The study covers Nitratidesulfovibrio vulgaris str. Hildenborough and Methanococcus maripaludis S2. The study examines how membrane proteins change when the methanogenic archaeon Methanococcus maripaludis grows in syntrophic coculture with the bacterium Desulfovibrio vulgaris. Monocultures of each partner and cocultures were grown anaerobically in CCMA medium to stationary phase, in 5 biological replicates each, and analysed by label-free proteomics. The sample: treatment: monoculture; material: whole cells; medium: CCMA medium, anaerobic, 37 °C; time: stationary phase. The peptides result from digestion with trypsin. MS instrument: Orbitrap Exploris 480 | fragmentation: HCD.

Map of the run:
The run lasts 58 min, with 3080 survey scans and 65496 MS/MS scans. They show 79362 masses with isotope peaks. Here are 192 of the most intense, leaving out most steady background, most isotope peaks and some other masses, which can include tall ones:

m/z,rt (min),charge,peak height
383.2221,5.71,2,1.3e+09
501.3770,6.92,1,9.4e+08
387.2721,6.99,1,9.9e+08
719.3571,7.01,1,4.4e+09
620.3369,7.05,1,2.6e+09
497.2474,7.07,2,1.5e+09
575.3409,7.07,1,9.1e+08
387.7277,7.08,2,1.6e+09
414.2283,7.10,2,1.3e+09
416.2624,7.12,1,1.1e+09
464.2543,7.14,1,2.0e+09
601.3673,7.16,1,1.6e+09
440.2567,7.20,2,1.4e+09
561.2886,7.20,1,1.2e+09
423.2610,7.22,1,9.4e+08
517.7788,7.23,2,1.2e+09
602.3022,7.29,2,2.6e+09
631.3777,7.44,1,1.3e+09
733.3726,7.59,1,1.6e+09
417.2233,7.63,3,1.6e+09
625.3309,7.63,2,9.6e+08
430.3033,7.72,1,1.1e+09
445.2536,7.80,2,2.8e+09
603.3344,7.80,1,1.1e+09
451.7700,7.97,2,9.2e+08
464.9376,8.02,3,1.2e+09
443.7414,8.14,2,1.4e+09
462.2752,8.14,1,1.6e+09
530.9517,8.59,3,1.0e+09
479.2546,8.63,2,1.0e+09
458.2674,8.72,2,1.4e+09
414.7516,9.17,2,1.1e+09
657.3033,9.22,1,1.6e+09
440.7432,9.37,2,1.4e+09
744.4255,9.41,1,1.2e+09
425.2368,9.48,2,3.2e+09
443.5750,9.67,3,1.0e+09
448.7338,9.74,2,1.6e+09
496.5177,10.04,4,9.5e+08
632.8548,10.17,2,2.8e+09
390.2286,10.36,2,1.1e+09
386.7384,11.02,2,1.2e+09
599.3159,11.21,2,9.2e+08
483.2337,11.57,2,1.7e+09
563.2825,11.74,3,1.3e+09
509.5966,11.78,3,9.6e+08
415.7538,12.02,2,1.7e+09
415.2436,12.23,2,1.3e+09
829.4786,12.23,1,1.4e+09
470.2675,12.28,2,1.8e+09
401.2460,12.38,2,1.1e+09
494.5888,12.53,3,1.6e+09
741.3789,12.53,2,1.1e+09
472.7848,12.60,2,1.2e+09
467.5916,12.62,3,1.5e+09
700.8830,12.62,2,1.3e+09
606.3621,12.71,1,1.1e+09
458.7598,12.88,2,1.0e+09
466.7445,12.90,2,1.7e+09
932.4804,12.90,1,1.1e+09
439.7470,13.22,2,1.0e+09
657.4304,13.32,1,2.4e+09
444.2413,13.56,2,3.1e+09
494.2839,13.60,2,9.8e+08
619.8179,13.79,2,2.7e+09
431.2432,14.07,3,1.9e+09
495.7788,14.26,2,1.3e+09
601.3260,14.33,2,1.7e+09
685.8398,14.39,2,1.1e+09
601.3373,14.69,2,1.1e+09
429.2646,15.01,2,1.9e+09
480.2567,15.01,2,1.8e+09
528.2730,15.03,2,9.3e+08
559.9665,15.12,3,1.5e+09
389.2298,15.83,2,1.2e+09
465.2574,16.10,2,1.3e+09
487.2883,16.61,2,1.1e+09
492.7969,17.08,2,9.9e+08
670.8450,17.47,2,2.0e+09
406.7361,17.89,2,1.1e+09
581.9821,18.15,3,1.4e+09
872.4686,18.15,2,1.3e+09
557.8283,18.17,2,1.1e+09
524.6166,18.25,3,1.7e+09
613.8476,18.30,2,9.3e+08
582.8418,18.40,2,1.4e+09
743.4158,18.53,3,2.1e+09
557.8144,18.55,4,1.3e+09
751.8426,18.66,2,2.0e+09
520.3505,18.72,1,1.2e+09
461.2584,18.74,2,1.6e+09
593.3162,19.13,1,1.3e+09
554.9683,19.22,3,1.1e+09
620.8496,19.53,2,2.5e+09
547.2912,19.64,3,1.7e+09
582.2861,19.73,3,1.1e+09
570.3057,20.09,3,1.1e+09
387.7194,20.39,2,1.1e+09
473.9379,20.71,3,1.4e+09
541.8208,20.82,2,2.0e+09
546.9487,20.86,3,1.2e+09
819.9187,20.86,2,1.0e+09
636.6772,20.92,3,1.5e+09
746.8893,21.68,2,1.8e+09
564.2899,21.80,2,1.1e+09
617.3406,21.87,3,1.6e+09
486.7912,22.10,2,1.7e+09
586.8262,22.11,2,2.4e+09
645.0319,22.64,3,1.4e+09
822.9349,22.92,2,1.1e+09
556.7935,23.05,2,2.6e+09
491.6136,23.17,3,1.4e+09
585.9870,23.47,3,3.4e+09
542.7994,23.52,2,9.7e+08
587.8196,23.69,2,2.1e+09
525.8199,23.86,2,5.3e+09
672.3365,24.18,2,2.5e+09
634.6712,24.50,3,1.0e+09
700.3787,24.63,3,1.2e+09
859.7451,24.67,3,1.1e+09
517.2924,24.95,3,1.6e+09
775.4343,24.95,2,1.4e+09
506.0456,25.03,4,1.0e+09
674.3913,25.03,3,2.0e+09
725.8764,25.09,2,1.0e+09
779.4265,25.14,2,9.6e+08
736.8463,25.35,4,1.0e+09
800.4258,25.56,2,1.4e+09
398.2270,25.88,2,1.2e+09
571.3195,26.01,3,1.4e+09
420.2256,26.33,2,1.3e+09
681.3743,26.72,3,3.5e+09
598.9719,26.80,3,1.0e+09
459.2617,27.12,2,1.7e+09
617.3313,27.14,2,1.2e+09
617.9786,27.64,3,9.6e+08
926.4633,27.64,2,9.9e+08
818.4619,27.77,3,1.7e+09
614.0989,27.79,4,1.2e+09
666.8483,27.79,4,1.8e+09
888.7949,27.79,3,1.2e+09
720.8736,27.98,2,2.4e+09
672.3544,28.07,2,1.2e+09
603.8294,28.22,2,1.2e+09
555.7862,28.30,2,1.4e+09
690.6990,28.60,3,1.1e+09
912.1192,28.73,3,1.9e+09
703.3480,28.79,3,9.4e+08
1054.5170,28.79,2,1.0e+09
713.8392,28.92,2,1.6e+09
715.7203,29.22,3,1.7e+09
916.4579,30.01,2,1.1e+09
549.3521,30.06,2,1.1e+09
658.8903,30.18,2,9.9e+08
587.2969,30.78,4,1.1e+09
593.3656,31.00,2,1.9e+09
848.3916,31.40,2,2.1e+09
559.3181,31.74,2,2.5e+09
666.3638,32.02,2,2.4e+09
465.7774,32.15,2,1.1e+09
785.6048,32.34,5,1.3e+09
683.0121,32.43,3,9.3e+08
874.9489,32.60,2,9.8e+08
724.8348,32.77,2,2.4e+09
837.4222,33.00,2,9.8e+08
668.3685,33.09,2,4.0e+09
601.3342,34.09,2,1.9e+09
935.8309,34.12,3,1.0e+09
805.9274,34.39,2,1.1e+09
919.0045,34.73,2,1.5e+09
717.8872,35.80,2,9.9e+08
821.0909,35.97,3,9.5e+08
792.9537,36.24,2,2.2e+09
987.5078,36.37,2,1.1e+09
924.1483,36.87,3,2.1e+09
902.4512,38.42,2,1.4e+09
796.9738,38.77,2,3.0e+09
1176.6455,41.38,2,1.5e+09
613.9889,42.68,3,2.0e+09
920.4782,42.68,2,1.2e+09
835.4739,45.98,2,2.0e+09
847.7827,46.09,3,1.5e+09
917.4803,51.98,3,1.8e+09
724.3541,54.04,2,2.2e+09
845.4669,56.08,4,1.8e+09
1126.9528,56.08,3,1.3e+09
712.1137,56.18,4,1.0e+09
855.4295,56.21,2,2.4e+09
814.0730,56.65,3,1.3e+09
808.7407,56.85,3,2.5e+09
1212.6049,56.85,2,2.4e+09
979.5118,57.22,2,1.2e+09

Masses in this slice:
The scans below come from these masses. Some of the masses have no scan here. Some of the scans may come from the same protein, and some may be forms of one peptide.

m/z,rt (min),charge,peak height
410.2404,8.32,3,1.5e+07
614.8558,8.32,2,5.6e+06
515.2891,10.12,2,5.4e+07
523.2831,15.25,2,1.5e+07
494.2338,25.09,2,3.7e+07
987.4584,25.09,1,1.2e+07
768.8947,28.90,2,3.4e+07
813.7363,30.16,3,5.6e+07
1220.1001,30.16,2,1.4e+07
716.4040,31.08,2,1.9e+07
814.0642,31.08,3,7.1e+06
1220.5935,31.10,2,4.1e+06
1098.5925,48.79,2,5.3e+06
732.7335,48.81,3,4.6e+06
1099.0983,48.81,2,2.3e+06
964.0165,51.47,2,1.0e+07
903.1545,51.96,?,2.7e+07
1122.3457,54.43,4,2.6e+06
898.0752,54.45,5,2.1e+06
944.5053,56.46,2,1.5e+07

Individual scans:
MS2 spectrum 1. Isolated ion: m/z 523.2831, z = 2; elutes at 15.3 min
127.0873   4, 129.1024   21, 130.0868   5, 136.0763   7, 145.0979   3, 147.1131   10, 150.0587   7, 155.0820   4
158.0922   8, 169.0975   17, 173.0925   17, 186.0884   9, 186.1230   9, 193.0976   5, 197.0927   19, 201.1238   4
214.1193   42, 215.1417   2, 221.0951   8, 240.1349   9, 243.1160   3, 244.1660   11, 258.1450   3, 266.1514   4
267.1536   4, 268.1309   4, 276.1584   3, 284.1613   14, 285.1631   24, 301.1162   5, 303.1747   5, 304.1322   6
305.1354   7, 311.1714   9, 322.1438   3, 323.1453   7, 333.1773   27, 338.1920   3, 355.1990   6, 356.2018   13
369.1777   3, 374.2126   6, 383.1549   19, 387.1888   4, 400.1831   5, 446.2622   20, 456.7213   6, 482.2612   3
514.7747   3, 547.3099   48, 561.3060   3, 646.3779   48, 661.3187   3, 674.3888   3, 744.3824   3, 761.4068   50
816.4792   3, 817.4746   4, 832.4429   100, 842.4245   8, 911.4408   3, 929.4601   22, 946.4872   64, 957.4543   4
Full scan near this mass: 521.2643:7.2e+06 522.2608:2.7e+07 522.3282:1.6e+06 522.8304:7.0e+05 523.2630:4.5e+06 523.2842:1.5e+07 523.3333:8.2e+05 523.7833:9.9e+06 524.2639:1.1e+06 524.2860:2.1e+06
Explained peaks:
| m/z | ion |
|---|---|
| 147.11 | y(1) |
| 276.16 | y(2) |
| 333.18 | y(3) |
| 446.26 | y(4) |
| 547.31 | y(5) |
| 646.38 | y(6) |
| 761.41 | y(7) |
| 832.44 | y(8) |
| 946.49 | y(9) |
| 214.12 | b(2) |
| 400.18 | b(4) |
| 129.10 | y(1)-H2O |
| 130.09 | y(1)-NH3 |
| 258.15 | y(2)-H2O |
| 744.38 | y(7)-NH3 |
| 929.46 | y(9)-NH3 |
| 197.09 | b(2)-NH3 |
| 268.13 | b(3)-NH3 |
| 383.15 | b(4)-NH3 |
| 186.12 | a(2) |
| 158.09 | internal NA-CO |
| 186.09 | internal NA |
| 201.12 | internal VT |
| 215.14 | internal TL |
| 301.12 | internal NAD |
| 387.19 | internal ADVT |
Sequence: VNADVTLGEK, probability 99%
From: Anaerobic Ribonucleoside-triphosphate reductase (nrdD, Q6M0P2)

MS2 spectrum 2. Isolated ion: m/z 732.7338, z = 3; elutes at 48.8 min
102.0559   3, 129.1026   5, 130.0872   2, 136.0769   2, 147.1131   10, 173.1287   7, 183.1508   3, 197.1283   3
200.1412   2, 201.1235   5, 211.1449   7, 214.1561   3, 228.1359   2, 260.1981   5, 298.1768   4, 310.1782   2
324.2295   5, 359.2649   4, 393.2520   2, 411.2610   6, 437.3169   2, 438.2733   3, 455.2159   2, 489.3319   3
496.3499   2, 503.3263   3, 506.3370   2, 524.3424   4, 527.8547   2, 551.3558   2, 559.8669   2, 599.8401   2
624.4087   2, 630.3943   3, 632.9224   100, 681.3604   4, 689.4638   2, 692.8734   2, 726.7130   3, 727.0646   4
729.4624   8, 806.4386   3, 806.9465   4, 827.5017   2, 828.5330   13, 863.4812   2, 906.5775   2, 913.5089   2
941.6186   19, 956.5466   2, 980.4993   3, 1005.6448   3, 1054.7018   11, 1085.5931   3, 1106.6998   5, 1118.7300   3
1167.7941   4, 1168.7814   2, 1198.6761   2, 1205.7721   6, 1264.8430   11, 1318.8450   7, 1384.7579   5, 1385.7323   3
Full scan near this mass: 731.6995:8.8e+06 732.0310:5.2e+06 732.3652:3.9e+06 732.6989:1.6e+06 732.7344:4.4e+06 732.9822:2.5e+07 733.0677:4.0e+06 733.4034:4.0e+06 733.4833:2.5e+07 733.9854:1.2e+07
Explained peaks:
| m/z | ion |
|---|---|
| 147.11 | y(1) |
| 310.18 | y(2) |
| 438.27 | y(3) |
| 551.36 | y(4) |
| 827.50 | y(6) |
| 956.55 | y(7) |
| 1085.59 | y(8) |
| 1198.68 | y(9) |
| 599.84 | y(9)++ |
| 1384.76 | y(11) |
| 692.87 | y(11)++ |
| 806.44 | y(13)++ |
| 913.51 | y(15)++ |
| 129.10 | y(1)-H2O |
| 130.09 | y(1)-NH3 |
| 455.22 | b(4)-NH3 |
| 681.36 | b(6)-H2O |
| 980.50 | b(9)-H2O |
| 214.16 | a(2) |
| 727.06 | precursor-NH3+++ |
| 102.06 | E immonium |
| 136.08 | Y immonium |
| 806.95 | y(13)++ isotope |
Sequence: QLETINIGELEEYILKYK, probability 99%
From: Large ribosomal subunit protein uL15 (rpl15, Q6LXD1)
Likely also present: SLPLLLVVRDVLK [z=2] - b(2) 201.12, y(2) 260.20, b(3) 298.18, y(3) 359.26, b(4) 411.26, b(5) 524.34, y(5) 630.39, y(6) 729.46, y(7) 828.53, y(8) 941.62, y(9) 1054.70, b(10) 1106.70, y(10) 1167.79, b(11) 1205.77, y(11) 1264.84, b(12) 1318.85

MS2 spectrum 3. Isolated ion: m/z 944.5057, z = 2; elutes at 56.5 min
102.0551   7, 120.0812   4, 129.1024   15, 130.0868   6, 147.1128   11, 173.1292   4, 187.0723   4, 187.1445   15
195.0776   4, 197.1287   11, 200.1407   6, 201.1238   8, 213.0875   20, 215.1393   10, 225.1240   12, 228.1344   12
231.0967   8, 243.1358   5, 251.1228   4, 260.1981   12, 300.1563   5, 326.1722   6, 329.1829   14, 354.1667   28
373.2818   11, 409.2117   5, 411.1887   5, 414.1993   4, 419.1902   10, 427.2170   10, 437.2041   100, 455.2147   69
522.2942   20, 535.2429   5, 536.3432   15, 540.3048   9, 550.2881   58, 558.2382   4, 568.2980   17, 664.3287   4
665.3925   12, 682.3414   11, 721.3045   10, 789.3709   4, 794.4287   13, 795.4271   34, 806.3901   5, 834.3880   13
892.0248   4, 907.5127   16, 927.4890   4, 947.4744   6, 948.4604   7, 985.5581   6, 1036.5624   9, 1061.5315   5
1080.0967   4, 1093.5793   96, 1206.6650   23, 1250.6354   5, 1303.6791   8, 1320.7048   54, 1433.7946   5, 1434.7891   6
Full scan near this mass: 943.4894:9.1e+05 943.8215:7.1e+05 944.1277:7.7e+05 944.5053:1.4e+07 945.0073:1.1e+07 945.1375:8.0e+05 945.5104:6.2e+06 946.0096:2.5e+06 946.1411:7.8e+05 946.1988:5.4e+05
Explained peaks:
| m/z | ion |
|---|---|
| 147.11 | y(1) |
| 260.20 | y(2) |
| 373.28 | y(3) |
| 536.34 | y(4) |
| 665.39 | y(5) |
| 794.43 | y(6) |
| 907.51 | y(7) |
| 1036.56 | y(8) |
| 1093.58 | y(9) |
| 1206.67 | y(10) |
| 1320.70 | y(11) |
| 1433.79 | y(12) |
| 225.12 | b(2) |
| 354.17 | b(3) |
| 455.21 | b(4) |
| 568.30 | b(5) |
| 682.34 | b(6) |
| 795.43 | b(7) |
| 129.10 | y(1)-H2O |
| 130.09 | y(1)-NH3 |
| 1303.68 | y(11)-NH3 |
| 437.20 | b(4)-H2O |
| 550.29 | b(5)-H2O |
| 664.33 | b(6)-H2O |
| 197.13 | a(2) |
| 326.17 | a(3) |
| 427.22 | a(4) |
| 540.30 | a(5) |
| 187.07 | internal GE |
| 187.14 | internal TI-CO |
| 200.14 | internal IN-CO |
| 213.09 | internal ET-H2O |
| 215.14 | internal TI |
| 228.13 | internal IN |
| 231.10 | internal ET |
| 243.14 | internal LE |
| 300.16 | internal IGE |
| 329.18 | internal TIN |
| 414.20 | internal NIGE |
| 535.24 | internal LEEY |
| 102.06 | E immonium |
| 1434.79 | y(12) isotope |
Sequence: [-17.0265]-QLETINIGELEEYILK, probability 99%
From: Large ribosomal subunit protein uL15 (rpl15, Q6LXD1)

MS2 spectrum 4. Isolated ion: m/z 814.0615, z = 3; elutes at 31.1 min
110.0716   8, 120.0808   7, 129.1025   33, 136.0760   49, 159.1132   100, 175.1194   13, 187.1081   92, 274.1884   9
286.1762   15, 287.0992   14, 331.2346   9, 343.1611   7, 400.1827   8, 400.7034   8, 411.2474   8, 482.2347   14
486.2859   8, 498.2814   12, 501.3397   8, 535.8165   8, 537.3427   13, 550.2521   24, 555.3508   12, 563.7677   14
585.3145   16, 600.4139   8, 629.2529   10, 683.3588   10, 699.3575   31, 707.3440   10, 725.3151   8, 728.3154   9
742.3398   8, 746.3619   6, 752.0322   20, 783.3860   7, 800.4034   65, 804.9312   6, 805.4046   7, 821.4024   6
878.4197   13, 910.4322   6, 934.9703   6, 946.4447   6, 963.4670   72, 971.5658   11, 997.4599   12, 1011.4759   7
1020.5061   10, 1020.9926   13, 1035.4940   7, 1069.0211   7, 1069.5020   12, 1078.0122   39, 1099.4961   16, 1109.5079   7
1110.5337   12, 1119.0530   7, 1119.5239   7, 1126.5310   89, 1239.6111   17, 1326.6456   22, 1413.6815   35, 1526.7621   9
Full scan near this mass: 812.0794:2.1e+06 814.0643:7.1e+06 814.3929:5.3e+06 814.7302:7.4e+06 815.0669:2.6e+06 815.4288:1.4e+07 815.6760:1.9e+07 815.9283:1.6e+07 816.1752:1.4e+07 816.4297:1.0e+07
Explained peaks:
| m/z | ion |
|---|---|
| 175.12 | y(1) |
| 274.19 | y(2) |
| 411.25 | y(3) |
| 498.28 | y(4) |
| 585.31 | y(5) |
| 699.36 | y(6) |
| 800.40 | y(7) |
| 400.70 | y(7)++ |
| 963.47 | y(8) |
| 482.23 | y(8)++ |
| 1126.53 | y(9) |
| 563.77 | y(9)++ |
| 1239.61 | y(10) |
| 1326.65 | y(11) |
| 1413.68 | y(12) |
| 707.34 | y(12)++ |
| 1526.76 | y(13) |
| 821.40 | y(14)++ |
| 878.42 | y(15)++ |
| 934.97 | y(16)++ |
| 1020.51 | y(18)++ |
| 1078.01 | y(19)++ |
| 752.03 | y(20)+++ |
| 187.11 | b(2) |
| 286.18 | b(3) |
| 783.39 | y(7)-NH3 |
| 946.44 | y(8)-NH3 |
| 1109.51 | y(9)-NH3 |
| 1069.50 | y(19)-NH3++ |
| 159.11 | a(2) |
| 287.10 | internal N[+0.9840]GN |
| 343.16 | internal LND |
| 400.18 | internal N[+0.9840]GNL |
| 110.07 | H immonium |
| 136.08 | Y immonium |
Sequence: SVVN[+0.9840]GNLNDLSSIYYTNSSHVR, probability 50%; SVVNGN[+0.9840]LNDLSSIYYTNSSHVR, probability 40%
Too few site-determining ions to place the modification firmly.
From: Anaerobic Ribonucleoside-triphosphate reductase (nrdD, Q6M0P2)

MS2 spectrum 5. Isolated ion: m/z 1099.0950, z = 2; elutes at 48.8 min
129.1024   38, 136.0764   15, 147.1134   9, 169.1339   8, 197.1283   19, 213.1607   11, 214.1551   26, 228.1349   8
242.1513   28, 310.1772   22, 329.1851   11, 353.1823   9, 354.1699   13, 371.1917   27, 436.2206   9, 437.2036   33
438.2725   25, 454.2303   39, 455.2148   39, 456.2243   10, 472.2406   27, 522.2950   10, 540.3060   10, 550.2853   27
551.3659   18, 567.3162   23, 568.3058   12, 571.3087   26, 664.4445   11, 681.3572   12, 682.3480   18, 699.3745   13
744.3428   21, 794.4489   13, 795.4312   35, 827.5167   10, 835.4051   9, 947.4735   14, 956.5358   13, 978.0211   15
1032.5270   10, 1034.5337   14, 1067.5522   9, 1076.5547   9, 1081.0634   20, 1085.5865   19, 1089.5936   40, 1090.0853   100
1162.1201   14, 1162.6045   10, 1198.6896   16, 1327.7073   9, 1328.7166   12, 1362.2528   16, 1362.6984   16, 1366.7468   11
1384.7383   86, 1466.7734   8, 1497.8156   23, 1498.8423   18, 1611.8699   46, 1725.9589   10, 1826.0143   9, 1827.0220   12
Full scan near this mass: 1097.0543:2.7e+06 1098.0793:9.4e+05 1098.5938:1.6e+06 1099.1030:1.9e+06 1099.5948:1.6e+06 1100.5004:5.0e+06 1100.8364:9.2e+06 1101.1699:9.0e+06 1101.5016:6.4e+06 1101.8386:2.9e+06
Explained peaks:
| m/z | ion |
|---|---|
| 147.11 | y(1) |
| 310.18 | y(2) |
| 438.27 | y(3) |
| 551.37 | y(4) |
| 664.44 | y(5) |
| 827.52 | y(6) |
| 956.54 | y(7) |
| 1085.59 | y(8) |
| 1198.69 | y(9) |
| 1327.71 | y(10) |
| 1384.74 | y(11) |
| 1497.82 | y(12) |
| 1611.87 | y(13) |
| 1826.01 | y(15) |
| 978.02 | y(16)++ |
| 242.15 | b(2) |
| 371.19 | b(3) |
| 472.24 | b(4) |
| 699.37 | b(6) |
| 129.10 | y(1)-H2O |
| 1366.75 | y(11)-H2O |
| 353.18 | b(3)-H2O |
| 354.17 | b(3)-NH3 |
| 454.23 | b(4)-H2O |
| 455.21 | b(4)-NH3 |
| 567.32 | b(5)-H2O |
| 568.31 | b(5)-NH3 |
| 681.36 | b(6)-H2O |
| 682.35 | b(6)-NH3 |
| 794.45 | b(7)-H2O |
| 795.43 | b(7)-NH3 |
| 214.16 | a(2) |
| 1089.59 | precursor-H2O++ |
| 1090.09 | precursor-NH3++ |
| 228.13 | internal IN |
| 329.19 | internal TIN |
| 136.08 | Y immonium |
| 1328.72 | y(10) isotope |
| 1827.02 | y(15) isotope |
Sequence: QLETINIGELEEYILKYK selected as M+1, probability 99%
From: Large ribosomal subunit protein uL15 (rpl15, Q6LXD1)

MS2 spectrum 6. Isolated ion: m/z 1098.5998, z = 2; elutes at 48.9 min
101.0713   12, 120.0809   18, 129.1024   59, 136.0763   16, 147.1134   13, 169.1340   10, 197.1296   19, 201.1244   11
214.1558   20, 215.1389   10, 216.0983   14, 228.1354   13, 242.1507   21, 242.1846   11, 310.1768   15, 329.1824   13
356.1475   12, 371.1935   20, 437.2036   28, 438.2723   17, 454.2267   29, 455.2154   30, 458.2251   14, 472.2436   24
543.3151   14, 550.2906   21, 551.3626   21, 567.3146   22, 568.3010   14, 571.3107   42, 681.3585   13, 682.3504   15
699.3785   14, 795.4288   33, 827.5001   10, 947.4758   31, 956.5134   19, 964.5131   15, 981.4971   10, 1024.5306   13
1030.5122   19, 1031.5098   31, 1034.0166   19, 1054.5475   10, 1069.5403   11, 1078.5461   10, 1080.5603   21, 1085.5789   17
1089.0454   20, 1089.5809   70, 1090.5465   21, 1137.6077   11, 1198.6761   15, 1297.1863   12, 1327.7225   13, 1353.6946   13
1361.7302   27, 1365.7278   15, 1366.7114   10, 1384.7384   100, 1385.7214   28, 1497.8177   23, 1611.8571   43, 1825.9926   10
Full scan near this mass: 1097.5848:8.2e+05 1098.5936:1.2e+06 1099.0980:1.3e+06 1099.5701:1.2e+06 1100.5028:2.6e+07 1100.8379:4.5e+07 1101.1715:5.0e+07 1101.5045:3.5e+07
The same neutral mass as scan 2, at another charge and at about the same time. The peaks in common include scan 2's y(1), y(2), y(3), y(4), y(6), y(8), y(9) and y(11).
Explained peaks:
| m/z | ion |
|---|---|
| 147.11 | y(1) |
| 310.18 | y(2) |
| 438.27 | y(3) |
| 551.36 | y(4) |
| 827.50 | y(6) |
| 1085.58 | y(8) |
| 1198.68 | y(9) |
| 1327.72 | y(10) |
| 1384.74 | y(11) |
| 1497.82 | y(12) |
| 1611.86 | y(13) |
| 1825.99 | y(15) |
| 242.15 | b(2) |
| 371.19 | b(3) |
| 472.24 | b(4) |
| 699.38 | b(6) |
| 129.10 | y(1)-H2O |
| 1366.71 | y(11)-H2O |
| 454.23 | b(4)-H2O |
| 455.22 | b(4)-NH3 |
| 567.31 | b(5)-H2O |
| 568.30 | b(5)-NH3 |
| 681.36 | b(6)-H2O |
| 682.35 | b(6)-NH3 |
| 795.43 | b(7)-NH3 |
| 981.50 | b(9)-NH3 |
| 101.07 | a(1) |
| 214.16 | a(2) |
| 1089.58 | precursor-H2O++ |
| 197.13 | internal TI-H2O |
| 215.14 | internal TI |
| 228.14 | internal IN |
| 242.18 | internal LK |
| 329.18 | internal TIN |
| 458.23 | internal ETIN |
| 136.08 | Y immonium |
Sequence: QLETINIGELEEYILKYK, probability 99%
From: Large ribosomal subunit protein uL15 (rpl15, Q6LXD1)

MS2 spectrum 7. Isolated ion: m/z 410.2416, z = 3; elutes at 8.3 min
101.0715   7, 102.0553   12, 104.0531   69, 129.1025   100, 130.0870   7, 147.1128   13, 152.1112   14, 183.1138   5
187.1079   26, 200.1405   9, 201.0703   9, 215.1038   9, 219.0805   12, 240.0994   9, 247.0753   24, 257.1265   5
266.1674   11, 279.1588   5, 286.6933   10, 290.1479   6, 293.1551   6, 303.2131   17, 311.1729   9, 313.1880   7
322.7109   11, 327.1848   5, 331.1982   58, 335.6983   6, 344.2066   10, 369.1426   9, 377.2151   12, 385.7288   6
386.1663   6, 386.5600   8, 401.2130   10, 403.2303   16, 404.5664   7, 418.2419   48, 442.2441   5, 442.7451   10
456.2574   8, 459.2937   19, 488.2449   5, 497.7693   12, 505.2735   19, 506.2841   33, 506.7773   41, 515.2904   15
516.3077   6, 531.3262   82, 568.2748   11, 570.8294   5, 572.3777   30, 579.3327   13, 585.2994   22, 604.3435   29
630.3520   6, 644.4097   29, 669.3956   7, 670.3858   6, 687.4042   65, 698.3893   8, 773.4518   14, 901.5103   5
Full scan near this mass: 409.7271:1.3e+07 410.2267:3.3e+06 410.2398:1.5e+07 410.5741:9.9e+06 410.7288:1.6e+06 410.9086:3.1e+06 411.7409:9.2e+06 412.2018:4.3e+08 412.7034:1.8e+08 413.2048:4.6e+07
Explained peaks:
| m/z | ion |
|---|---|
| 147.11 | y(1) |
| 303.21 | y(2) |
| 152.11 | y(2)++ |
| 418.24 | y(3) |
| 531.33 | y(4) |
| 266.17 | y(4)++ |
| 644.41 | y(5) |
| 322.71 | y(5)++ |
| 773.45 | y(6) |
| 901.51 | y(7) |
| 515.29 | y(8)++ |
| 579.33 | y(9)++ |
| 386.56 | y(9)+++ |
| 200.14 | b(2) |
| 456.26 | b(4) |
| 585.30 | b(5) |
| 293.16 | b(5)++ |
| 698.39 | b(6) |
| 129.10 | y(1)-H2O |
| 130.09 | y(1)-NH3 |
| 401.21 | y(3)-NH3 |
| 442.75 | y(7)-NH3++ |
| 506.28 | y(8)-H2O++ |
| 506.78 | y(8)-NH3++ |
| 570.83 | y(9)-NH3++ |
| 183.11 | b(2)-NH3 |
| 311.17 | b(3)-NH3 |
| 568.27 | b(5)-NH3 |
| 670.39 | a(6) |
| 404.57 | precursor-NH3+++ |
| 257.13 | internal QQ |
| 386.17 | internal QQE |
| 101.07 | Q immonium |
| 102.06 | E immonium |
Sequence: AKQQELLDRK, probability 99%
From: Anaerobic Ribonucleoside-triphosphate reductase (nrdD, Q6M0P2)
Likely also present: MDIKPSK [z=2] - b(2) 247.08, y(3) 331.20, y(4) 459.29, y(5) 572.38, y(6) 687.40

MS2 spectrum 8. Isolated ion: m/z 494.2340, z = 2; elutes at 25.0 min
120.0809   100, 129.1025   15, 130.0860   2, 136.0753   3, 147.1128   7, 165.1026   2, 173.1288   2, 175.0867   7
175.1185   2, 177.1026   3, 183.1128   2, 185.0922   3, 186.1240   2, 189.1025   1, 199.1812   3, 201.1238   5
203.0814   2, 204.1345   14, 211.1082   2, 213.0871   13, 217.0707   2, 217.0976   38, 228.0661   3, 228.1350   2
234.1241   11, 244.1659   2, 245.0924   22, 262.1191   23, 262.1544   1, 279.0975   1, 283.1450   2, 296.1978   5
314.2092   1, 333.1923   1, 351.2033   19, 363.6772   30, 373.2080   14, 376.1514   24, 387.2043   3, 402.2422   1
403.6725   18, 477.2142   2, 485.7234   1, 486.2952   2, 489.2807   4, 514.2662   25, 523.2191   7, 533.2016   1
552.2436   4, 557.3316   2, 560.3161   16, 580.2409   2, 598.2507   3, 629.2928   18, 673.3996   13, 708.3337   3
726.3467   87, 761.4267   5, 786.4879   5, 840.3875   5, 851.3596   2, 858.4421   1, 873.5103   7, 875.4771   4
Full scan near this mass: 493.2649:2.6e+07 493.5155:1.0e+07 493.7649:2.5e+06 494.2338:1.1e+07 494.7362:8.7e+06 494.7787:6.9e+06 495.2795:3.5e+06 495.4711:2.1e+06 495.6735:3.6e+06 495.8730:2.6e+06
Explained peaks:
| m/z | ion |
|---|---|
| 147.11 | y(1) |
| 204.13 | y(2) |
| 351.20 | y(3) |
| 514.27 | y(4) |
| 629.29 | y(5) |
| 726.35 | y(6) |
| 363.68 | y(6)++ |
| 840.39 | y(7) |
| 262.12 | b(2) |
| 129.10 | y(1)-H2O |
| 130.09 | y(1)-NH3 |
| 186.12 | y(2)-H2O |
| 333.19 | y(3)-H2O |
| 708.33 | y(6)-H2O |
| 245.09 | b(2)-NH3 |
| 234.12 | a(2) |
| 485.72 | precursor-NH3++ |
| 185.09 | internal PD-CO |
| 213.09 | internal PD |
| 279.10 | internal DY |
| 376.15 | internal PDY |
| 523.22 | internal PDYF |
| 580.24 | internal PDYFG |
| 120.08 | F immonium |
| 136.08 | Y immonium |
Sequence: FNPDYFGK, probability 99%
From: Large ribosomal subunit protein uL15 (rpl15, Q6LXD1)
Likely also present: ISIIASGGIR [z=2] - y(1) 175.12, b(2) 201.12, b(3) 314.21, y(5) 489.28, y(6) 560.32, y(7) 673.40, y(8) 786.49, y(9) 873.51

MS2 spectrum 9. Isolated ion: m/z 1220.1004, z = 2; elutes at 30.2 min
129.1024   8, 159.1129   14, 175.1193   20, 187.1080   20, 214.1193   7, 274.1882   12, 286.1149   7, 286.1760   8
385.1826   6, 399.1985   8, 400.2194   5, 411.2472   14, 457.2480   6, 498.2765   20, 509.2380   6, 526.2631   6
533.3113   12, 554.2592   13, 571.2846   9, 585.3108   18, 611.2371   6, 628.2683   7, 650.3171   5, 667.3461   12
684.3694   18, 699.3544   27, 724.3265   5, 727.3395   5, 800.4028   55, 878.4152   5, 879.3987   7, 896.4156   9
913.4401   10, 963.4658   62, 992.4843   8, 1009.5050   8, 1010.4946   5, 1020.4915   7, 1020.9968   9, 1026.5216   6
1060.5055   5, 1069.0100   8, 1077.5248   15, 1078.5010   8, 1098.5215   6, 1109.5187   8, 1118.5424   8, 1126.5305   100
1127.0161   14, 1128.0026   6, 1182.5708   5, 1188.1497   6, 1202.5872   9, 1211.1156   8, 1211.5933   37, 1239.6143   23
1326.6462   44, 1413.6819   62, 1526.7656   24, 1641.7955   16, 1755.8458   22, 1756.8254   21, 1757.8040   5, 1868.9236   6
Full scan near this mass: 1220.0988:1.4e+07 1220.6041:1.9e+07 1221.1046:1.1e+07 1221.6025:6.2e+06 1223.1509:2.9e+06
Explained peaks:
| m/z | ion |
|---|---|
| 175.12 | y(1) |
| 274.19 | y(2) |
| 411.25 | y(3) |
| 498.28 | y(4) |
| 585.31 | y(5) |
| 699.35 | y(6) |
| 800.40 | y(7) |
| 963.47 | y(8) |
| 1126.53 | y(9) |
| 1239.61 | y(10) |
| 1326.65 | y(11) |
| 1413.68 | y(12) |
| 1526.77 | y(13) |
| 1641.80 | y(14) |
| 1755.85 | y(15) |
| 878.42 | y(15)++ |
| 1868.92 | y(16) |
| 1020.49 | y(18)++ |
| 1077.52 | y(19)++ |
| 187.11 | b(2) |
| 286.18 | b(3) |
| 400.22 | b(4) |
| 571.28 | b(6) |
| 684.37 | b(7) |
| 913.44 | b(9) |
| 1026.52 | b(10) |
| 1069.01 | y(19)-NH3++ |
| 1118.54 | y(20)-NH3++ |
| 554.26 | b(6)-NH3 |
| 667.35 | b(7)-NH3 |
| 896.42 | b(9)-NH3 |
| 1009.51 | b(10)-NH3 |
| 1182.57 | b(12)-H2O |
| 159.11 | a(2) |
| 1211.59 | precursor-NH3++ |
| 214.12 | internal VN |
| 286.11 | internal NGN |
| 385.18 | internal VNGN |
| 399.20 | internal NGNL |
| 1021.00 | y(18)++ isotope |
Sequence: SVVNGNLNDLSSIYYTNSSHVR, probability 99%
From: Anaerobic Ribonucleoside-triphosphate reductase (nrdD, Q6M0P2)

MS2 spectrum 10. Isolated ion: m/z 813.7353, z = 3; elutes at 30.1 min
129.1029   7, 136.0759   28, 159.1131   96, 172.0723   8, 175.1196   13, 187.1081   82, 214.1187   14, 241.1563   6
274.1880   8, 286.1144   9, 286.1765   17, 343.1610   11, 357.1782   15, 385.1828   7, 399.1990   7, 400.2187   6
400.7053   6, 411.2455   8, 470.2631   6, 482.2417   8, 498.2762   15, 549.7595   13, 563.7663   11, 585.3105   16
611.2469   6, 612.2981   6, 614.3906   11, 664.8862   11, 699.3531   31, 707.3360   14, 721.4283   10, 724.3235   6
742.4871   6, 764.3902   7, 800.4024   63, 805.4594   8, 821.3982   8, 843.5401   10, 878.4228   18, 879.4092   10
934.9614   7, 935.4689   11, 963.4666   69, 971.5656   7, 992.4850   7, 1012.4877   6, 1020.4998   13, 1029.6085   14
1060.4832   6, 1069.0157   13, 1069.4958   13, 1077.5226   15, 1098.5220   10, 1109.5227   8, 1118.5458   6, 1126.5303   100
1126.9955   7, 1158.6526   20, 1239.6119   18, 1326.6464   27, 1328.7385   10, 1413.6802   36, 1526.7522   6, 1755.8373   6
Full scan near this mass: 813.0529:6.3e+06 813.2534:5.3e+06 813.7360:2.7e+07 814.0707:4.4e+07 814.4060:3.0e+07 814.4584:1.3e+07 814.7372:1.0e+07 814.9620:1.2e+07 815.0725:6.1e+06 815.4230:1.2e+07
Same neutral mass as scan 9, at another charge and at about the same time. The peaks in common include scan 9's y(10), y(11), y(12), y(13), y(15), y(15)++, y(18)++ and y(19)++.
Explained peaks:
| m/z | ion |
|---|---|
| 175.12 | y(1) |
| 274.19 | y(2) |
| 411.25 | y(3) |
| 498.28 | y(4) |
| 585.31 | y(5) |
| 699.35 | y(6) |
| 800.40 | y(7) |
| 400.71 | y(7)++ |
| 963.47 | y(8) |
| 482.24 | y(8)++ |
| 1126.53 | y(9) |
| 563.77 | y(9)++ |
| 1239.61 | y(10) |
| 1326.65 | y(11) |
| 1413.68 | y(12) |
| 707.34 | y(12)++ |
| 1526.75 | y(13) |
| 821.40 | y(14)++ |
| 1755.84 | y(15) |
| 878.42 | y(15)++ |
| 934.96 | y(16)++ |
| 1020.50 | y(18)++ |
| 1077.52 | y(19)++ |
| 187.11 | b(2) |
| 286.18 | b(3) |
| 400.22 | b(4) |
| 1069.02 | y(19)-NH3++ |
| 1118.55 | y(20)-NH3++ |
| 159.11 | a(2) |
| 172.07 | internal NG |
| 214.12 | internal VN |
| 286.11 | internal NGN |
| 343.16 | internal LND |
| 385.18 | internal VNGN |
| 399.20 | internal NGNL |
| 136.08 | Y immonium |
| 935.47 | y(16)++ isotope |
Sequence: SVVNGNLNDLSSIYYTNSSHVR, probability 99%
From: Anaerobic Ribonucleoside-triphosphate reductase (nrdD, Q6M0P2)

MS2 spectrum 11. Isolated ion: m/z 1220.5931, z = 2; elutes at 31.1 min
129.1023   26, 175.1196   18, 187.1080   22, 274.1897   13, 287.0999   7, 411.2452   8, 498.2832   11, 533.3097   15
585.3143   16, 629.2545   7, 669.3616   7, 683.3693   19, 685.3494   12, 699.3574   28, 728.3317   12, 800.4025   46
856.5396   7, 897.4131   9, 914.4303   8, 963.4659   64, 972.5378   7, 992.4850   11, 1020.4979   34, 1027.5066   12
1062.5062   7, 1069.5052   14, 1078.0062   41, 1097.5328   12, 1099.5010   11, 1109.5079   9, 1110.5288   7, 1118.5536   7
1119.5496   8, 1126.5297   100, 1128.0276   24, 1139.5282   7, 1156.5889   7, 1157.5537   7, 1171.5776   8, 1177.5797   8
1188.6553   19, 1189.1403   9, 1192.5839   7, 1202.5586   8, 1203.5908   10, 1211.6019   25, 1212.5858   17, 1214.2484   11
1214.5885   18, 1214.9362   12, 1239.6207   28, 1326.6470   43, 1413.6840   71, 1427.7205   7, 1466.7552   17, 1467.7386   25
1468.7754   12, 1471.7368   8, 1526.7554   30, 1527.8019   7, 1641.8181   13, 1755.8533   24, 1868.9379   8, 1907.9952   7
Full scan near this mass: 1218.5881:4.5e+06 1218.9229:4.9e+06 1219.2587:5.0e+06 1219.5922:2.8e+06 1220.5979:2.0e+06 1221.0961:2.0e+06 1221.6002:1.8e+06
Relative to scan 9, this peptide measures about 0.99 Da heavier. Shared peaks include that scan's y(10), y(11), y(12), y(13), y(14), y(15), y(16) and y(18)++. Moved by the same mass, divided by the ion's charge: that scan's b(7) to 685.35, b(9) to 914.43, b(10) to 1027.51, y(19)++ to 1078.01.
Explained peaks:
| m/z | ion |
|---|---|
| 175.12 | y(1) |
| 274.19 | y(2) |
| 411.25 | y(3) |
| 498.28 | y(4) |
| 585.31 | y(5) |
| 699.36 | y(6) |
| 800.40 | y(7) |
| 963.47 | y(8) |
| 1126.53 | y(9) |
| 1239.62 | y(10) |
| 1326.65 | y(11) |
| 1413.68 | y(12) |
| 1526.76 | y(13) |
| 1641.82 | y(14) |
| 1755.85 | y(15) |
| 1868.94 | y(16) |
| 1020.50 | y(18)++ |
| 1078.01 | y(19)++ |
| 187.11 | b(2) |
| 685.35 | b(7) |
| 914.43 | b(9) |
| 1027.51 | b(10) |
| 1109.51 | y(9)-NH3 |
| 1069.51 | y(19)-NH3++ |
| 1118.55 | y(20)-H2O++ |
| 1097.53 | b(11)-NH3 |
| 1211.60 | precursor-H2O++ |
| 287.10 | internal N[+0.9840]GN |
Sequence: SVVN[+0.9840]GNLNDLSSIYYTNSSHVR, probability 98%
From: Anaerobic Ribonucleoside-triphosphate reductase (nrdD, Q6M0P2)

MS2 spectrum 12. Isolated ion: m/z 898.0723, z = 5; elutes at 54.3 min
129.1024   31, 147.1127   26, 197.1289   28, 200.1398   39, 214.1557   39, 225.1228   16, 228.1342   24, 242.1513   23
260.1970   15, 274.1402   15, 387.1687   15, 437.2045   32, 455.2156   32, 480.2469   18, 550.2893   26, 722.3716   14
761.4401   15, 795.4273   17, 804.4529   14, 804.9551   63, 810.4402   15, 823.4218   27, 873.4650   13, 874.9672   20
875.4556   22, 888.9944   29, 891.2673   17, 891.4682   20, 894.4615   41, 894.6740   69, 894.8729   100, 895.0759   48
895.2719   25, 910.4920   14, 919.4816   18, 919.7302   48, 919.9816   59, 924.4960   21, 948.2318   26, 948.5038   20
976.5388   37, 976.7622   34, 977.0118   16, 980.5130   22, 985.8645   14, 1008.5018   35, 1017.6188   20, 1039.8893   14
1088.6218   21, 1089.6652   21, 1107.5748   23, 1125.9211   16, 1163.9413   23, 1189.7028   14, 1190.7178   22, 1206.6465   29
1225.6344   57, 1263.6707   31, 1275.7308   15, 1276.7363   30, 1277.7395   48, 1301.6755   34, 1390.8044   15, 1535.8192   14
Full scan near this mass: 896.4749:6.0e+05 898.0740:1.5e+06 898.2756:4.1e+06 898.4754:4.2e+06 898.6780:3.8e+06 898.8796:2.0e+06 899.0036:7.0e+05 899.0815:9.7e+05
Explained peaks:
| m/z | ion |
|---|---|
| 147.11 | y(1) |
| 480.25 | y(4) |
| 722.37 | y(6) |
| 823.42 | y(7) |
| 894.46 | y(8) |
| 1008.50 | y(9) |
| 1107.57 | y(10) |
| 1206.65 | y(11) |
| 810.44 | y(15)++ |
| 874.97 | y(16)++ |
| 924.50 | y(17)++ |
| 1039.89 | y(27)+++ |
| 1125.92 | y(29)+++ |
| 1225.63 | y(32)+++ |
| 242.15 | b(2) |
| 129.10 | y(1)-H2O |
| 225.12 | b(2)-NH3 |
| 455.22 | b(4)-NH3 |
| 795.43 | b(7)-NH3 |
| 980.51 | b(9)-H2O |
| 214.16 | a(2) |
| 894.67 | precursor-NH3^5 |
| 894.87 | precursor-NH3^5 isotope |
| 895.08 | precursor-NH3^5 2nd isotope |
| 895.27 | precursor-NH3^5 3rd isotope |
Sequence: QLETINIGELEEYILKYKDAFQVEEGKVVVNATEIGFEK, probability 90%
From: Large ribosomal subunit protein uL15 (rpl15, Q6LXD1)

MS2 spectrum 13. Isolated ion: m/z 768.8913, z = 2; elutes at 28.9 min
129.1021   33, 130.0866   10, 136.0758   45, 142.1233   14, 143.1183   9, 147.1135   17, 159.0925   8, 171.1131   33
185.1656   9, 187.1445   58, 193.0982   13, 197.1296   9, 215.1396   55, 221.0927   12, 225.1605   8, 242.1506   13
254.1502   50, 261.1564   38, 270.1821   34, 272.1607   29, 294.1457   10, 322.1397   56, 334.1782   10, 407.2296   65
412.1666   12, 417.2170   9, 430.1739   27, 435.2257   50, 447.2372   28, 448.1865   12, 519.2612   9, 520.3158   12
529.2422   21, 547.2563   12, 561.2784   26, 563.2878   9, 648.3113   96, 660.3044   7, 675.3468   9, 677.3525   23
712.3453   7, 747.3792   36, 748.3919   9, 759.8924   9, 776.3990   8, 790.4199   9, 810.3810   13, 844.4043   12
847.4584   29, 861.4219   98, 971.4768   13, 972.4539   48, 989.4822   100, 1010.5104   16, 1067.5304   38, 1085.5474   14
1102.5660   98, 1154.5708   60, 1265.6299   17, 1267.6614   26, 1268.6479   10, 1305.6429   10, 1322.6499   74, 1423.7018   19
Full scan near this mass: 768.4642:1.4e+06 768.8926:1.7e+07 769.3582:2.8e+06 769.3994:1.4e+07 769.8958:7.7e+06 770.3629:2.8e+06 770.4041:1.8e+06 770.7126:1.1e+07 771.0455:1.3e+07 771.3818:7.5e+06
Explained peaks:
| m/z | ion |
|---|---|
| 147.11 | y(1) |
| 261.16 | y(2) |
| 447.24 | y(3) |
| 561.28 | y(4) |
| 648.31 | y(5) |
| 747.38 | y(6) |
| 861.42 | y(7) |
| 989.48 | y(8) |
| 1102.57 | y(9) |
| 1265.63 | y(10) |
| 1322.65 | y(11) |
| 1423.70 | y(12) |
| 215.14 | b(2) |
| 272.16 | b(3) |
| 435.23 | b(4) |
| 129.10 | y(1)-H2O |
| 130.09 | y(1)-NH3 |
| 844.40 | y(7)-NH3 |
| 971.48 | y(8)-H2O |
| 972.45 | y(8)-NH3 |
| 1085.55 | y(9)-NH3 |
| 197.13 | b(2)-H2O |
| 254.15 | b(3)-H2O |
| 417.22 | b(4)-H2O |
| 187.14 | a(2) |
| 407.23 | a(4) |
| 759.89 | precursor-H2O++ |
| 193.10 | internal GY-CO |
| 221.09 | internal GY |
| 242.15 | internal LQ |
| 322.14 | internal TGY |
| 334.18 | internal GYL |
| 519.26 | internal YLQN |
| 136.08 | Y immonium |
| 159.09 | W immonium |
Sequence: ITGYLQNVSNWNK, probability 90%
From: Anaerobic Ribonucleoside-triphosphate reductase (nrdD, Q6M0P2)

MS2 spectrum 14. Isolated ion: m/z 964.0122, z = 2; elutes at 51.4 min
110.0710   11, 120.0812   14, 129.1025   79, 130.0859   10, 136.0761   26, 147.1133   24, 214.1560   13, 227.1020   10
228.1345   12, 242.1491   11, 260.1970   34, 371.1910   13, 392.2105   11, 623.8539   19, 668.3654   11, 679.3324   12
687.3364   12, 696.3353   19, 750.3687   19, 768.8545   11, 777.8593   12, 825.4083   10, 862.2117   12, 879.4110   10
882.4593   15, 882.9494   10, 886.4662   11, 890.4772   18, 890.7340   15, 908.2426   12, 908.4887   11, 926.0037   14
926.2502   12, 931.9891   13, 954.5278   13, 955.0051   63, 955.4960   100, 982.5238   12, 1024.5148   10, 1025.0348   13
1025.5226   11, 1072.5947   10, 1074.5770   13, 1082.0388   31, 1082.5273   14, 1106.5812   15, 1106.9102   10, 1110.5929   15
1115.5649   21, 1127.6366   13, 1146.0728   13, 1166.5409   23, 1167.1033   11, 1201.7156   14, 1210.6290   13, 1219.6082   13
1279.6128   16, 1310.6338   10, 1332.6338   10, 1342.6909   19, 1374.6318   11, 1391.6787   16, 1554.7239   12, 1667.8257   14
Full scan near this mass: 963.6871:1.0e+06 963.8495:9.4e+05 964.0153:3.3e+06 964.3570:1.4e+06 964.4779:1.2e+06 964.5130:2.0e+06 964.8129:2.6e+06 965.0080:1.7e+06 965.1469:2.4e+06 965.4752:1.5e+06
Compared with scan 6, this peptide measures about 269.18 Da lighter. The peaks in common include that scan's b(2), b(3) and y(1). Shifted by that mass: that scan's y(11) to 1115.56 (y(9) here), y(13) to 1342.69 (y(11) here).
Explained peaks:
| m/z | ion |
|---|---|
| 147.11 | y(1) |
| 260.20 | y(2) |
| 1115.56 | y(9) |
| 1342.69 | y(11) |
| 242.15 | b(2) |
| 371.19 | b(3) |
| 1391.68 | b(12) |
| 1554.72 | b(13) |
| 1667.83 | b(14) |
| 129.10 | y(1)-H2O |
| 130.09 | y(1)-NH3 |
| 890.48 | y(7)-NH3 |
| 1210.63 | y(10)-H2O |
| 1374.63 | b(12)-NH3 |
| 214.16 | a(2) |
| 955.01 | precursor-H2O++ |
| 955.50 | precursor-NH3++ |
| 136.08 | Y immonium |
Sequence: QLETINIGELEEYILK plus a sodium ion in place of a proton (+21.982 Da), site not determined, probability 90%
From: Large ribosomal subunit protein uL15 (rpl15, Q6LXD1)

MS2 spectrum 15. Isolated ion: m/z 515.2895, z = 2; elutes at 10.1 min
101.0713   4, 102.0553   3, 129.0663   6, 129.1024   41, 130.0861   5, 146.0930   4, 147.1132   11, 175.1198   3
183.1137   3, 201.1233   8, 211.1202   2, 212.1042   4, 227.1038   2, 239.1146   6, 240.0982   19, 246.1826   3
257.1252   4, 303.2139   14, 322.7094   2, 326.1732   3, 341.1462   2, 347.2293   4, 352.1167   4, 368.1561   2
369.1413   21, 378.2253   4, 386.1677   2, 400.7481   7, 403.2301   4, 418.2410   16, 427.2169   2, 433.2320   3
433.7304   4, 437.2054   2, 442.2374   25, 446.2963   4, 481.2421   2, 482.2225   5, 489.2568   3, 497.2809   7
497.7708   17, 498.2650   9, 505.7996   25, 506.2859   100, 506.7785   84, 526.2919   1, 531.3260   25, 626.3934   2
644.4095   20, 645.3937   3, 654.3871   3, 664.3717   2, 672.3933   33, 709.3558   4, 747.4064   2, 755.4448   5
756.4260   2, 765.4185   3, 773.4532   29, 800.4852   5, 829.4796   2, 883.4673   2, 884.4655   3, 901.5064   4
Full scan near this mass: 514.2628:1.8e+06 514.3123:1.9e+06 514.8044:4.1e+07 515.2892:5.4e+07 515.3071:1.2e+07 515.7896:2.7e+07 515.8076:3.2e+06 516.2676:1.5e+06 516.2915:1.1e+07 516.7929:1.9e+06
Compared with scan 7, this peptide measures about 199.14 Da lighter. Shared peaks include that scan's y(1), y(2), y(3), y(4), y(5), y(5)++, y(6) and y(7). Moved by the same mass: scan 7's b(4) to 257.13 (b(2) here), b(5) to 386.17 (b(3) here).
Explained peaks:
| m/z | ion |
|---|---|
| 147.11 | y(1) |
| 303.21 | y(2) |
| 418.24 | y(3) |
| 531.33 | y(4) |
| 644.41 | y(5) |
| 322.71 | y(5)++ |
| 773.45 | y(6) |
| 901.51 | y(7) |
| 257.13 | b(2) |
| 386.17 | b(3) |
| 883.47 | b(7) |
| 442.24 | b(7)++ |
| 129.10 | y(1)-H2O |
| 130.09 | y(1)-NH3 |
| 626.39 | y(5)-H2O |
| 755.44 | y(6)-H2O |
| 756.43 | y(6)-NH3 |
| 378.23 | y(6)-H2O++ |
| 239.11 | b(2)-H2O |
| 240.10 | b(2)-NH3 |
| 368.16 | b(3)-H2O |
| 369.14 | b(3)-NH3 |
| 481.24 | b(4)-H2O |
| 482.22 | b(4)-NH3 |
| 709.36 | b(6)-H2O |
| 433.23 | b(7)-H2O++ |
| 101.07 | a(1) |
| 506.29 | precursor-H2O++ |
| 506.78 | precursor-NH3++ |
| 102.06 | E immonium |
Sequence: QQELLDRK, probability 99%
From: Anaerobic Ribonucleoside-triphosphate reductase (nrdD, Q6M0P2)
Likely also present: EVKPEVTVK [z=2] - y(2) 246.18, y(3) 347.23, y(4) 446.30, y(6) 672.39, y(7) 800.49

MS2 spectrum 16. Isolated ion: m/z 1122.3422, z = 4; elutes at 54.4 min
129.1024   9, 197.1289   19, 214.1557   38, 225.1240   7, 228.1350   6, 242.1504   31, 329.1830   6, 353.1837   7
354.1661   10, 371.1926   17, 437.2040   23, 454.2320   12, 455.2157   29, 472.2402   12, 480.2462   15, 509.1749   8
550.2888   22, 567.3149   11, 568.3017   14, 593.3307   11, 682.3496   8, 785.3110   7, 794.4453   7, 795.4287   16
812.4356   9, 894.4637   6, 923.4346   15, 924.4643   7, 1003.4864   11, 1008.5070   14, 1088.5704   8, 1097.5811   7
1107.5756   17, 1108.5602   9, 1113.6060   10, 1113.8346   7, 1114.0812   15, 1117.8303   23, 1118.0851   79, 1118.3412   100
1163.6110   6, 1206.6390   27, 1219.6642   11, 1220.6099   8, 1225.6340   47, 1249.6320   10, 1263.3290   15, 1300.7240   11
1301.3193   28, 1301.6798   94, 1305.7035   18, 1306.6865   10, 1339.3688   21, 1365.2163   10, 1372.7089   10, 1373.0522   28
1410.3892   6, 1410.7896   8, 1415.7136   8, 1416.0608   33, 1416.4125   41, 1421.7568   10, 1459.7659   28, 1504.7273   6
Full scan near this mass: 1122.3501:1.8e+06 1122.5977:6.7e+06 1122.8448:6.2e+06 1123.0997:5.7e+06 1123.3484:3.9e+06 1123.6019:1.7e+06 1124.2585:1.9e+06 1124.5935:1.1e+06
The same neutral mass as scan 12, in a different charge state and at about the same time. Shared peaks include scan 12's b(2), y(4), y(8), y(9), y(10), y(11) and y(32)+++.
Explained peaks:
| m/z | ion |
|---|---|
| 480.25 | y(4) |
| 593.33 | y(5) |
| 894.46 | y(8) |
| 1008.51 | y(9) |
| 1107.58 | y(10) |
| 1206.64 | y(11) |
| 1305.70 | y(12) |
| 1097.58 | y(20)++ |
| 1163.61 | y(30)+++ |
| 1225.63 | y(32)+++ |
| 1263.33 | y(33)+++ |
| 1372.71 | y(36)+++ |
| 242.15 | b(2) |
| 371.19 | b(3) |
| 472.24 | b(4) |
| 129.10 | y(1)-H2O |
| 1088.57 | y(20)-H2O++ |
| 225.12 | b(2)-NH3 |
| 353.18 | b(3)-H2O |
| 354.17 | b(3)-NH3 |
| 454.23 | b(4)-H2O |
| 455.22 | b(4)-NH3 |
| 567.31 | b(5)-H2O |
| 568.30 | b(5)-NH3 |
| 682.35 | b(6)-NH3 |
| 794.45 | b(7)-H2O |
| 795.43 | b(7)-NH3 |
| 214.16 | a(2) |
| 1117.83 | precursor-H2O++++ |
| 1118.09 | precursor-NH3++++ |
| 228.14 | internal IN |
| 329.18 | internal TIN |
| 1118.34 | precursor-NH3++++ isotope |
| 1373.05 | y(36)+++ isotope |
Sequence: QLETINIGELEEYILKYKDAFQVEEGKVVVNATEIGFEK, probability 90%
From: Large ribosomal subunit protein uL15 (rpl15, Q6LXD1)

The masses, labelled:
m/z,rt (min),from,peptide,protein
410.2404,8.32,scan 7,AKQQELLDRK,nrdD
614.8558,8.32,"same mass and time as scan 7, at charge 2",AKQQELLDRK,nrdD
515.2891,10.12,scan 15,QQELLDRK,nrdD
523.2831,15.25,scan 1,VNADVTLGEK,nrdD
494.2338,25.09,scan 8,FNPDYFGK,rpl15
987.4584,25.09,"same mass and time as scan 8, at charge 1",FNPDYFGK,rpl15
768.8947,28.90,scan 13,ITGYLQNVSNWNK,nrdD
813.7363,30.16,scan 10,SVVNGNLNDLSSIYYTNSSHVR,nrdD
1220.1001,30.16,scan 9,SVVNGNLNDLSSIYYTNSSHVR,nrdD
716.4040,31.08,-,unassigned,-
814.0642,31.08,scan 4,SVVN[+0.9840]GNLNDLSSIYYTNSSHVR (site uncertain),nrdD
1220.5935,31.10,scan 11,SVVN[+0.9840]GNLNDLSSIYYTNSSHVR,nrdD
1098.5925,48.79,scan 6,QLETINIGELEEYILKYK,rpl15
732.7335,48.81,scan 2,QLETINIGELEEYILKYK,rpl15
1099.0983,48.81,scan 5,QLETINIGELEEYILKYK selected as M+1,rpl15
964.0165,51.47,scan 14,"QLETINIGELEEYILK and a sodium ion in place of a proton (+21.982 Da), position not fixed by the fragments",rpl15
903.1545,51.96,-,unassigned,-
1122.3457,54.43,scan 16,QLETINIGELEEYILKYKDAFQVEEGKVVVNATEIGFEK,rpl15
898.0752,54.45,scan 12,QLETINIGELEEYILKYKDAFQVEEGKVVVNATEIGFEK,rpl15
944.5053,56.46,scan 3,[-17.0265]-QLETINIGELEEYILK,rpl15

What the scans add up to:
- Scans 1, 4, 7, 9, 10, 11, 13 and 15: 5 peptides of Anaerobic Ribonucleoside-triphosphate reductase (nrdD, Q6M0P2). These scans cover residues 626-657 and 740-762 of its 770 residues.
- Scans 2, 3, 5, 6, 8, 12, 14 and 16: 4 peptides of Large ribosomal subunit protein uL15 (rpl15, Q6LXD1). These scans cover residues 50-57 and 69-107 of its 143 residues.